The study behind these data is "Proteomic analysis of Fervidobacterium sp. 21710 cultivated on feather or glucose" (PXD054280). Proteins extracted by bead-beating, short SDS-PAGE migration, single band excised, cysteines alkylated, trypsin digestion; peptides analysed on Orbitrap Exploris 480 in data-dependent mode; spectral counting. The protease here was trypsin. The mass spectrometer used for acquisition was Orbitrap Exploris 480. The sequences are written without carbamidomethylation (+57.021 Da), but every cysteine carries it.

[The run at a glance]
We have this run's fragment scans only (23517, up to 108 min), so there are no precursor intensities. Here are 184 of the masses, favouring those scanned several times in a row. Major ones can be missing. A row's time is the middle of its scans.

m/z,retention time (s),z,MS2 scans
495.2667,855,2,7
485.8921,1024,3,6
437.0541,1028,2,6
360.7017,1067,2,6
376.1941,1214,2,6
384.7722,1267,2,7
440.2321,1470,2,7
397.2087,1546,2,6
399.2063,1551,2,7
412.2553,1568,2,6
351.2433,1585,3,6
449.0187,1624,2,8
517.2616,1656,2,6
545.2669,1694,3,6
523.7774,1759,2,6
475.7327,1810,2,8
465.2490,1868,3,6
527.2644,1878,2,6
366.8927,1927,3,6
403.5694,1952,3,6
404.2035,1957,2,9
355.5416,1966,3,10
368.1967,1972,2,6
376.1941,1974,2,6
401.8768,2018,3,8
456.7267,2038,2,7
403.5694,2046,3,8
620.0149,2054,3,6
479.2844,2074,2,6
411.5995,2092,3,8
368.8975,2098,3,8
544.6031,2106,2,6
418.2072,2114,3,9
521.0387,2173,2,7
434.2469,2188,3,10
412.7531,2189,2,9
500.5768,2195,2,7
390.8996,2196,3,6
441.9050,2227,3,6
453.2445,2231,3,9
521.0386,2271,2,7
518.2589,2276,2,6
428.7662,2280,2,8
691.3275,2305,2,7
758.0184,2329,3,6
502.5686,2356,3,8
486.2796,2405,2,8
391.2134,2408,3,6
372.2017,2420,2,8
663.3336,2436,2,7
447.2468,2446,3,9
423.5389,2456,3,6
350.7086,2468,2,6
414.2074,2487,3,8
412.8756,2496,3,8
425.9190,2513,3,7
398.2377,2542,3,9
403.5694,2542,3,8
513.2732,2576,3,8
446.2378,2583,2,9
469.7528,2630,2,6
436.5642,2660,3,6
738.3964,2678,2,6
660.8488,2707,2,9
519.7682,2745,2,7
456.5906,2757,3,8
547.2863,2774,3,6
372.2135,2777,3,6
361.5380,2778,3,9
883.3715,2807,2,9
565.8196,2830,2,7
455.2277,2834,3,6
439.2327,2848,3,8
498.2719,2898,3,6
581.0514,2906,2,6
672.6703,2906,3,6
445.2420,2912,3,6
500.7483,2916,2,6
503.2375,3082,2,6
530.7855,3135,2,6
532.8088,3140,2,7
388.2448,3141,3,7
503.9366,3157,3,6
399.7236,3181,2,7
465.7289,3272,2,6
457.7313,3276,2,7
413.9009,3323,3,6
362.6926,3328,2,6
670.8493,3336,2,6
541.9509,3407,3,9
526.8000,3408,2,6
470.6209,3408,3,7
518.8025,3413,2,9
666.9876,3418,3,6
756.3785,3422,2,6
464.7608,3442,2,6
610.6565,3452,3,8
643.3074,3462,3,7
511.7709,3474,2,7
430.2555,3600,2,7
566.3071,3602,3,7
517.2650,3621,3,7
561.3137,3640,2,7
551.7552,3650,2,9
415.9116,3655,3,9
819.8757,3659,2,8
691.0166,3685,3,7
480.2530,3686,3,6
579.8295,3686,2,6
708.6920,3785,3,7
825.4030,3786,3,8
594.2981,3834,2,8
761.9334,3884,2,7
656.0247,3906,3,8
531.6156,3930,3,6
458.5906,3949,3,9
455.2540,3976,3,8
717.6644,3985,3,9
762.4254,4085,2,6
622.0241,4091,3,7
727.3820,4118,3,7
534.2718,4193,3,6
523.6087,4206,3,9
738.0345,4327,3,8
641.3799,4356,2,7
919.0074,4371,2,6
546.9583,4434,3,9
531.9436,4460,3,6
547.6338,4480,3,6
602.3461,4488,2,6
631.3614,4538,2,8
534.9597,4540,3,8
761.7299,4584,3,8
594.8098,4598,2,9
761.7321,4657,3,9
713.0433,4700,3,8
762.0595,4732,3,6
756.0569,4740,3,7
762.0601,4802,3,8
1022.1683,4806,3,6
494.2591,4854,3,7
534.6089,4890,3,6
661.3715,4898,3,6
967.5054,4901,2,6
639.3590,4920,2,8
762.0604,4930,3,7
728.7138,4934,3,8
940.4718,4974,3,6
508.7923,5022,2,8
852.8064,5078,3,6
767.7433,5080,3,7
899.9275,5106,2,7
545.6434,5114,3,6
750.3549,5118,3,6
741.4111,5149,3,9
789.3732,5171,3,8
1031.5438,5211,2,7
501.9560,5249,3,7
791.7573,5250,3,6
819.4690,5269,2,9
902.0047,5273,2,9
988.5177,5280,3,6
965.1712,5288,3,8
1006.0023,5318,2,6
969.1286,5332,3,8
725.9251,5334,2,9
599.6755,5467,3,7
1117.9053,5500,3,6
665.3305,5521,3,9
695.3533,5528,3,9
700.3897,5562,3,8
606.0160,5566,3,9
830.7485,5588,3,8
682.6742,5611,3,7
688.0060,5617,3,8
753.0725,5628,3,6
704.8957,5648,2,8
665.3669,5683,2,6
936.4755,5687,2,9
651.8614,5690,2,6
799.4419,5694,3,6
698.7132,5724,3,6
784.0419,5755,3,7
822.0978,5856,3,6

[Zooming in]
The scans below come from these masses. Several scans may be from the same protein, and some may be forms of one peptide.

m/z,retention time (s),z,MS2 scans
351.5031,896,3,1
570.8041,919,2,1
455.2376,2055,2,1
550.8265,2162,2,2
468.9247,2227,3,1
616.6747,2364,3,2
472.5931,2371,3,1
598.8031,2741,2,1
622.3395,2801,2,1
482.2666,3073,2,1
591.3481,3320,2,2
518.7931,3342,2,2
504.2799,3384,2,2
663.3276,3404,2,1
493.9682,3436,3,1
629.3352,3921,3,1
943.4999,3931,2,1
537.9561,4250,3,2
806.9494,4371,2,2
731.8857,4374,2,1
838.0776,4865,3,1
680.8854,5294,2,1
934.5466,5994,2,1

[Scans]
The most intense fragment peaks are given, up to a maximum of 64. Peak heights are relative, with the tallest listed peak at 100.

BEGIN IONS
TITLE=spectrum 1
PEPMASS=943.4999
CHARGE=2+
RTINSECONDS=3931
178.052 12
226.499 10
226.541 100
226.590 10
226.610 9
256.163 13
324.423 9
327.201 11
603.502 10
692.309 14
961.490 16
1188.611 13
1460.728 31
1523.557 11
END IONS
Peak annotations:
- 692.309: y7
- 961.490: y10 +GVI
- 1188.611: y13 +GGL
- 1460.728: y16 +SNA
- 256.163: b3 +LAA
- 327.201: b4 +A
Best hit: LAAAVSNAGGLGVIGSGAMNR (prob. 90%)

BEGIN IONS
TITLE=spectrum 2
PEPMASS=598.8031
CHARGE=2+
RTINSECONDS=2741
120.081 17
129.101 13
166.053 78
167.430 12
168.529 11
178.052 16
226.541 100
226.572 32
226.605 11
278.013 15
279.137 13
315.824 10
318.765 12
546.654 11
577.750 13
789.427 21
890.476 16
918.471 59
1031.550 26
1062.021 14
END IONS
Peak annotations:
- 166.053: y1 +M[+15.9949]
- 279.137: y2 +L
- 789.427: b6
- 918.471: b7 +E
- 1031.550: b8 +L
- 890.476: a7
Best hit: LLRDYQELM[+15.9949] (prob. 75%); or something unlisted (prob. 25%)

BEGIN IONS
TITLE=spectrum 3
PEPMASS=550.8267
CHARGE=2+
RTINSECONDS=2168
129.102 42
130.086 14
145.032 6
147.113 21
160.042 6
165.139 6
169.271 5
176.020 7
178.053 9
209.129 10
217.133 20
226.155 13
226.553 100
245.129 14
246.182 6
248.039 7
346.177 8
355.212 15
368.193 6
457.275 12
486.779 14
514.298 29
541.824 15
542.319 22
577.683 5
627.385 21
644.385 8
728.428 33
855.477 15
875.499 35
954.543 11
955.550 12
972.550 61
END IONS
Peak annotations: -
Best hit: unidentified

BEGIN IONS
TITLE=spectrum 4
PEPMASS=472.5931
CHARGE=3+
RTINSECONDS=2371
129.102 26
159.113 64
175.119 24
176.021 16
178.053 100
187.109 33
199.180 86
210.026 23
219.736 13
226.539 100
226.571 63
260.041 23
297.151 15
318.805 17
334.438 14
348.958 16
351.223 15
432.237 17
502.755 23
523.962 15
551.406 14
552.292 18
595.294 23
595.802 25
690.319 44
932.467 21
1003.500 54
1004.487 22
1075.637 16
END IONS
Peak annotations:
- 175.119: y1 +R
- 432.237: y3 +WA
- 690.319: y5 +EE
- 932.467: y7 +NK
- 1003.500: y8 +A
- 595.294: y10 2+ +SV
- 199.180: a2
Best hit: LISVANKEEWAR (prob. 99%)

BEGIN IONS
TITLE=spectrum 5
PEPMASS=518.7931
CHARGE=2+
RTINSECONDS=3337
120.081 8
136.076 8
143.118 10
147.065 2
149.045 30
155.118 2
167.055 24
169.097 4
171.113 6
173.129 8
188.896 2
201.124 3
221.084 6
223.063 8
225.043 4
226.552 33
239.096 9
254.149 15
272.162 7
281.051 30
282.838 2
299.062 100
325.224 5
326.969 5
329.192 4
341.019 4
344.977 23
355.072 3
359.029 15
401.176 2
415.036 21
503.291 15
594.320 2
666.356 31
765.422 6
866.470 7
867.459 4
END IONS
Peak annotations:
- 503.291: y5
- 666.356: y6 +Y
- 765.422: y7 +V
- 866.470: y8 +T
- 171.113: b2 +GL
- 272.162: b3 +T
- 254.149: b3-H2O
- 143.118: a2
- 136.076: imm(Y)
Best hit: GLTVYGITGR (prob. 90%)

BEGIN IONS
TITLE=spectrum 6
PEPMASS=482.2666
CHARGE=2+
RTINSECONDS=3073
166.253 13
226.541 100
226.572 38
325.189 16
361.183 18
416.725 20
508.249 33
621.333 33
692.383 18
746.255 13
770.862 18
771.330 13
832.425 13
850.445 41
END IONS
Peak annotations:
- 361.183: y3 +GER
- 508.249: y4 +F
- 621.333: y5 +L
- 692.383: y6 +A
- 850.445: y8 +GT
- 832.425: y8-H2O
- 416.725: y8-H2O 2+
- 325.189: b4-H2O
Best hit: IGTALFGER (prob. 95%)

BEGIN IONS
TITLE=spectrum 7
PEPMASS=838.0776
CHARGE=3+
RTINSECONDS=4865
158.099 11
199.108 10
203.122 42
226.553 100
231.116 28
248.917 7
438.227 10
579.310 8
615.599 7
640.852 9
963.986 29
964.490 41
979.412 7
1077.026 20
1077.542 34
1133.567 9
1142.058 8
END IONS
Peak annotations:
- 438.227: y4
- 963.986: y18 2+
- 1077.026: y20 2+ +PE
- 231.116: b2 +MV
- 203.122: a2
- 964.490: y18 2+ 13C
Best hit: MVEPEPFDRPFGLSSQSGLSFGK (prob. 60%); or something unlisted (prob. 40%)

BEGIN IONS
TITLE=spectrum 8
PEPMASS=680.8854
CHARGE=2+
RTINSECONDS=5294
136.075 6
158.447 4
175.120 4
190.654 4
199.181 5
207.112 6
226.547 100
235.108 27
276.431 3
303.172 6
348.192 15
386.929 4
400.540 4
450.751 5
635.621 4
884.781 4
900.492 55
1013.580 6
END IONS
Peak annotations:
- 175.120: y1 +R
- 900.492: y7
- 450.751: y7 2+
- 1013.580: y8 +I
- 235.108: b2 +YA
- 348.192: b3 +I
- 207.112: a2
- 136.075: imm(Y)
Best hit: YAIIPETVLWR (prob. 85%); or something unlisted (prob. 15%)

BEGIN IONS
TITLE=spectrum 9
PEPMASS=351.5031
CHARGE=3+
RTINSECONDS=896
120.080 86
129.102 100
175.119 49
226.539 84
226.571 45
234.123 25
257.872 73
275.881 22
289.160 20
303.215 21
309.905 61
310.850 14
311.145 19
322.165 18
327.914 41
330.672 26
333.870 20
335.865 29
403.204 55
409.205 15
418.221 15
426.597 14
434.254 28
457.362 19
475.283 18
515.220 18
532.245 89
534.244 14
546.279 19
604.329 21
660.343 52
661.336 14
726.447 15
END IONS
Peak annotations:
- 175.119: y1 +R
- 289.160: y2 +N
- 403.204: y3 +N
- 532.245: y4 +E
- 660.343: y5 +K
- 330.672: y5 2+
- 515.220: y4-NH3
- 322.165: y5-NH3 2+
- 120.080: imm(F)
Best hit: MNFKENNR (prob. 99%)

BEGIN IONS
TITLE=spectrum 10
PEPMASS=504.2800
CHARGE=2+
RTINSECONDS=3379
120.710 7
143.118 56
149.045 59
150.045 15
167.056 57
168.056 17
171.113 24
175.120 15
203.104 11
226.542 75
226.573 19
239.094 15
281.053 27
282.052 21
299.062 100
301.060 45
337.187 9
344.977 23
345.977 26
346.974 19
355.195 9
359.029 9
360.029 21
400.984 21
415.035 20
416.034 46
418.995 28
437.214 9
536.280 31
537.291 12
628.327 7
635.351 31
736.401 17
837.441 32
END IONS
Peak annotations:
- 175.120: y1 +R
- 437.214: y3 +FD
- 536.280: y4 +V
- 635.351: y5 +V
- 736.401: y6 +T
- 837.441: y7 +T
- 171.113: b2 +GI
- 355.195: b4-H2O
- 143.118: a2
Best hit: GITTVVFDR (prob. 99%)

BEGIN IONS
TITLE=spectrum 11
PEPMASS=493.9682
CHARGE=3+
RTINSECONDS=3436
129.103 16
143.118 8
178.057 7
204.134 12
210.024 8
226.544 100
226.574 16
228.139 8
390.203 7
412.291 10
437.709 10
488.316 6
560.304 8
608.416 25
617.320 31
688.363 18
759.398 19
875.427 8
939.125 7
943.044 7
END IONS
Peak annotations:
- 204.134: y2 +GK
- 560.304: y6
- 617.320: y7 +G
- 688.363: y8 +A
- 759.398: y9 +A
- 412.291: b4
- 608.416: b6 +PV
- 129.103: y1-H2O
- 143.118: a2
Best hit: AVKIPVIAAGGIADGK (prob. 99%)

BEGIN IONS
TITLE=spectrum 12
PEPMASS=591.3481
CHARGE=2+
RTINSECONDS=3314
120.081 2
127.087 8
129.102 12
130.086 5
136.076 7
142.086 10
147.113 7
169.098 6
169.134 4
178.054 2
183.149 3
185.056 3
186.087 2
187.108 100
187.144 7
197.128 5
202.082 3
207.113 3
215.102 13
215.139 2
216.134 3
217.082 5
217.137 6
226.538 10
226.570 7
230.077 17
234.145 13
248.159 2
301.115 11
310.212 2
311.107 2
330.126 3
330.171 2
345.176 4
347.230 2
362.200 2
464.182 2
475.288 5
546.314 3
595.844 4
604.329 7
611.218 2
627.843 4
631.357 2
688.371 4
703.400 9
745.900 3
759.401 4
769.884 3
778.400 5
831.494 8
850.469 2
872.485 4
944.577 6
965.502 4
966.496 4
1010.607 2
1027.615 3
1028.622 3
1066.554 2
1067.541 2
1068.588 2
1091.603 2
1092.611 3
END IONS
Compared with scan 11, this peptide measures about 298.20 Da lighter. The peaks in common include that scan's y8 and y9. Moved by the same mass: scan 11's b6 to 310.212 (b3 here).
Peak annotations:
- 147.113: y1 +K
- 688.371: y8
- 759.401: y9 +A
- 872.485: y10 +I
- 310.212: b3 +IPV
- 129.102: y1-H2O
- 130.086: y1-NH3
- 187.108: y2-NH3
- 183.149: a2
- 186.087: AGG internal
Best hit: IPVIAAGGIADGK (prob. 90%)
Likely also present: DVDNAYM[+15.9949]IKVELQSK/3 at m/z 590.30, with b2 215.102, y2 234.145, y4 475.288, y5 604.329, y6 703.400, y7 831.494, y8 944.577

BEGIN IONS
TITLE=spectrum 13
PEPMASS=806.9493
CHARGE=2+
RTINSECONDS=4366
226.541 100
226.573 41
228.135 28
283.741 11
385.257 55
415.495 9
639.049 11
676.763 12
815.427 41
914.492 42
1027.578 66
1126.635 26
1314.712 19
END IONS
Peak annotations:
- 385.257: y3 +PLR
- 815.427: y7
- 914.492: y8 +V
- 1027.578: y9 +I
- 1126.635: y10 +V
- 1314.712: y12 +ST
- 228.135: b3 +VAG
Best hit: VAGASTVIVSEVDPLR (prob. 90%)

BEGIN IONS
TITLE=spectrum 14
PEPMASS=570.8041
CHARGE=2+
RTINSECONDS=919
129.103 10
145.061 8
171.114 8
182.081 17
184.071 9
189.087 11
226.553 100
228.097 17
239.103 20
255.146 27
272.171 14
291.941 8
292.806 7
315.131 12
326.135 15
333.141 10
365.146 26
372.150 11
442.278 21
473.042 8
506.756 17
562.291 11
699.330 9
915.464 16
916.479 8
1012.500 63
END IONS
Peak annotations:
- 272.171: y2 +PR
- 442.278: y4 +LG
- 915.464: y8
- 1012.500: y9 +P
- 506.756: y9 2+
- 699.330: b6
- 255.146: y2-NH3
- 562.291: precursor-NH3 2+
Best hit: KPTQEDLGPR (prob. 90%)

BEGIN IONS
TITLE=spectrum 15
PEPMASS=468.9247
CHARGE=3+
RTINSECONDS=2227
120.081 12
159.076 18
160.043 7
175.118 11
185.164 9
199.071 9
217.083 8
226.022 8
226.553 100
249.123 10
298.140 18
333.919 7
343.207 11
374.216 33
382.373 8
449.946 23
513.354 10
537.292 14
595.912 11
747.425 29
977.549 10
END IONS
Peak annotations:
- 175.118: y1 +R
- 343.207: y3 +PA
- 537.292: y5 +GH
- 747.425: y7 +PL
- 374.216: y7 2+
- 217.083: b2 +DT
- 199.071: b2-H2O
- 298.140: b3-H2O
Best hit: DTVITGAPLGHPAR (prob. 90%)

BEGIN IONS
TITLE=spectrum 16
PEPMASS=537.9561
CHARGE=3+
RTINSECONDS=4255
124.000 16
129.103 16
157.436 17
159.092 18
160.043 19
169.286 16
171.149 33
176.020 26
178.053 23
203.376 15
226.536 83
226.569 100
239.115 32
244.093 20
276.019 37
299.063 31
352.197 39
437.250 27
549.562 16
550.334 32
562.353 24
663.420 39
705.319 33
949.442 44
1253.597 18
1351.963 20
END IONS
Peak annotations:
- 705.319: y5
- 949.442: y7 +PF
- 437.250: b4
- 550.334: b5 +I
- 663.420: b6 +L
- 129.103: y1-H2O
- 171.149: a2
- 352.197: THI internal
- 159.092: imm(W)
Best hit: VVTHILPFDQWEK (prob. 90%)

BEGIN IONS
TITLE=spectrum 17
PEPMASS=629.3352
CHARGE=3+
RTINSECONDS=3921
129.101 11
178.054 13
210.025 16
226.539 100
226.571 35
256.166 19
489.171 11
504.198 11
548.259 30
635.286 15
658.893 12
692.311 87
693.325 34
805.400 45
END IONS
Peak annotations:
- 548.259: y5
- 635.286: y6 +S
- 692.311: y7 +G
- 805.400: y8 +I
- 256.166: b3 +LAA
Best hit: LAAAVSNAGGLGVIGSGAMNR (prob. 90%)

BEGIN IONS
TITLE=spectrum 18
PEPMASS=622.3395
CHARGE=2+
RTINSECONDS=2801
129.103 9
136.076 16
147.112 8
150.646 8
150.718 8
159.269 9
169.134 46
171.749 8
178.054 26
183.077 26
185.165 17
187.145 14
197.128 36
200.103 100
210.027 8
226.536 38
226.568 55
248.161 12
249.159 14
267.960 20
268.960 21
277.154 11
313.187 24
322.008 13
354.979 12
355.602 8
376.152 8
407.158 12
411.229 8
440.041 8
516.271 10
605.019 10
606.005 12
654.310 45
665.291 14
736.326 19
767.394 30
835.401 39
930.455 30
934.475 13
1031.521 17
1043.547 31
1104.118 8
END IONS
Peak annotations:
- 147.112: y1 +K
- 665.291: y6
- 736.326: y7 +A
- 835.401: y8 +V
- 934.475: y9 +V
- 1031.521: y10 +P
- 516.271: y10 2+
- 129.103: y1-H2O
- 185.165: a2
Best hit: VLPVVASDNMAK (prob. 99%)

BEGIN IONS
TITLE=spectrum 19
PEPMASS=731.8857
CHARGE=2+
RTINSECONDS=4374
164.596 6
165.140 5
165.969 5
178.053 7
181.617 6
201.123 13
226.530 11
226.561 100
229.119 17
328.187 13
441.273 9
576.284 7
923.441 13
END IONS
Peak annotations:
- 576.284: y5
- 923.441: y8 +SIM[+15.9949]
- 229.119: b2 +DI
- 328.187: b3 +V
- 441.273: b4 +L
- 201.123: a2
Best hit: DIVLVSIM[+15.9949]PCTAK (prob. 90%)

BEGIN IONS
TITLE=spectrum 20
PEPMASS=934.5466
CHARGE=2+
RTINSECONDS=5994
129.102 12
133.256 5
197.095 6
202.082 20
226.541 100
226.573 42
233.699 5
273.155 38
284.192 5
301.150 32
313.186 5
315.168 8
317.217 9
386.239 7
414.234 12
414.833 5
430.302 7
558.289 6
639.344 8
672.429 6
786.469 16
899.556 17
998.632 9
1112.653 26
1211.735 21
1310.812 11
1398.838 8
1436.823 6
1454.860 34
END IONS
Peak annotations:
- 317.217: y3 +GIK
- 430.302: y4 +I
- 672.429: y6 +EI
- 786.469: y7 +N
- 899.556: y8 +I
- 998.632: y9 +V
- 1112.653: y10 +N
- 1211.735: y11 +V
- 1310.812: y12 +V
- 1454.860: y14 +GS
- 202.082: b3 +SGG
- 301.150: b4 +V
- 414.234: b5 +L
- 558.289: b7 +GS
- 129.102: y1-H2O
- 639.344: b8-H2O
- 273.155: a4
- 386.239: a5
- 313.186: VVN internal
Best hit: SGGVLGSVVNVINEIIGIK (prob. 99%)

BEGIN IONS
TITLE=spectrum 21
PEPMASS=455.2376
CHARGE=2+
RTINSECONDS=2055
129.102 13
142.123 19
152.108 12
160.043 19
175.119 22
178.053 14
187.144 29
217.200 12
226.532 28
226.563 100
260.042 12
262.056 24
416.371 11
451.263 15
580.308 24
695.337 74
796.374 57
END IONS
Peak annotations:
- 175.119: y1 +R
- 451.263: y3 +YL
- 580.308: y4 +E
- 695.337: y5 +D
- 796.374: y6 +T
- 187.144: a2
Best hit: LTDEYLR (prob. 90%)

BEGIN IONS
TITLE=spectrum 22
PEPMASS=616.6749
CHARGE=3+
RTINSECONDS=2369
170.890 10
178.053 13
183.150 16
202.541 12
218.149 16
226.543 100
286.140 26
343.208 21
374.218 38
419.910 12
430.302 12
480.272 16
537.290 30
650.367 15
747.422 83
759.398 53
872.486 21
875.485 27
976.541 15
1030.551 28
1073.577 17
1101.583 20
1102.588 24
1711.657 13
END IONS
Against scan 15, this peptide measures about 443.25 Da heavier. Shared peaks include that scan's y3, y5, y7 and y7 2+.
Peak annotations:
- 343.208: y3 +PAR
- 480.272: y4 +H
- 537.290: y5 +G
- 650.367: y6 +L
- 747.422: y7 +P
- 374.218: y7 2+
- 875.485: y9 +GA
- 976.541: y10 +T
- 759.398: b7
- 872.486: b8 +I
- 1030.551: b10 +TG
- 1101.583: b11 +A
- 1102.588: b11 13C
Best hit: SSIRDTVITGAPLGHPAR (prob. 99%)

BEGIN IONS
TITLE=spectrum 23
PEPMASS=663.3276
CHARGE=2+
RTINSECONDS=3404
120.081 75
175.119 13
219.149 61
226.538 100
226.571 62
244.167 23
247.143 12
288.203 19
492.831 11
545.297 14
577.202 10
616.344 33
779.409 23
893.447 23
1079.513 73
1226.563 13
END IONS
Peak annotations:
- 175.119: y1 +R
- 288.203: y2 +L
- 545.297: y4 +QE
- 616.344: y5 +A
- 779.409: y6 +Y
- 893.447: y7 +N
- 1079.513: y9 +GE
- 1226.563: y10 +F
- 247.143: b2 +VF
- 219.149: a2
- 120.081: imm(F)
Best hit: VFGENYAQELR (prob. 99%)

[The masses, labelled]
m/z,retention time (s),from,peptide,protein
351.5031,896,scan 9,MNFKENNR,a variant or close relative of fabK
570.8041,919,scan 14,KPTQEDLGPR,L-threonine 3-dehydrogenase (A0A7V4NH61)
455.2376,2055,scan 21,LTDEYLR,-
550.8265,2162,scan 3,not assigned,-
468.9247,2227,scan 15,DTVITGAPLGHPAR,fabK
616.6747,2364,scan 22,SSIRDTVITGAPLGHPAR,fabK
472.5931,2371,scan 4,LISVANKEEWAR,4Fe-4S dicluster domain-containing protein (A0A832IMK4)
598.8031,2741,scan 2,LLRDYQELM[+15.9949] (uncertain),-
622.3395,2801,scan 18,VLPVVASDNMAK,fabK
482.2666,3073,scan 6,IGTALFGER,Pyridoxal phosphate homeostasis protein (A0A7V4KF86)
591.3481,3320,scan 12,IPVIAAGGIADGK,fabK
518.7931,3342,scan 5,GLTVYGITGR,L-threonine 3-dehydrogenase (A0A7V4NH61)
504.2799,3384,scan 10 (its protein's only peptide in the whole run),GITTVVFDR,rplR (rests on one peptide)
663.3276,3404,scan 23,VFGENYAQELR,Pyridoxal phosphate homeostasis protein (A0A7V4KF86)
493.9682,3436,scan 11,AVKIPVIAAGGIADGK,fabK
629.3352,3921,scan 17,LAAAVSNAGGLGVIGSGAMNR,fabK
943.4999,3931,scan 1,LAAAVSNAGGLGVIGSGAMNR,fabK
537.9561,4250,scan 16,VVTHILPFDQWEK,L-threonine 3-dehydrogenase (A0A7V4NH61)
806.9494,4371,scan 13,VAGASTVIVSEVDPLR,L-threonine 3-dehydrogenase (A0A7V4NH61)
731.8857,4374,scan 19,DIVLVSIM[+15.9949]PCTAK,4Fe-4S dicluster domain-containing protein (A0A832IMK4)
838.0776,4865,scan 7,MVEPEPFDRPFGLSSQSGLSFGK (uncertain),"4Fe-4S dicluster domain-containing protein (A0A832IMK4), if the peptide is right"
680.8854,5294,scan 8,YAIIPETVLWR,L-threonine 3-dehydrogenase (A0A7V4NH61)
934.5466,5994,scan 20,SGGVLGSVVNVINEIIGIK,a variant or close relative of 4Fe-4S dicluster domain-containing protein (A0A832IMK4)

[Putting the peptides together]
- Scans 1, 9, 11, 12, 15, 17, 18 and 22: 7 peptides of Enoyl-[acyl-carrier-protein] reductase FabK (fabK, A0A7V4KBK1, Fervidobacterium pennivorans) or of its close relatives.
- Scans 4, 19 and 20: 3 peptides of 4Fe-4S dicluster domain-containing protein (ENL60_02920, A0A832IMK4, Fervidobacterium pennivorans) or of its close relatives. Scan 7 may belong here too.
- Scans 5, 8, 13, 14 and 16: 5 peptides of L-threonine 3-dehydrogenase (ENT78_07855, A0A7V4NH61, Fervidobacterium pennivorans). These scans cover residues 20-29, 127-137, 188-203, 283-292 and 315-327 of its 345 residues.
- Scans 6 and 23: 2 peptides of Pyridoxal phosphate homeostasis protein (ENT78_10965, A0A7V4KF86, Fervidobacterium pennivorans). These scans cover residues 56-66 and 220-228 of its 231 residues.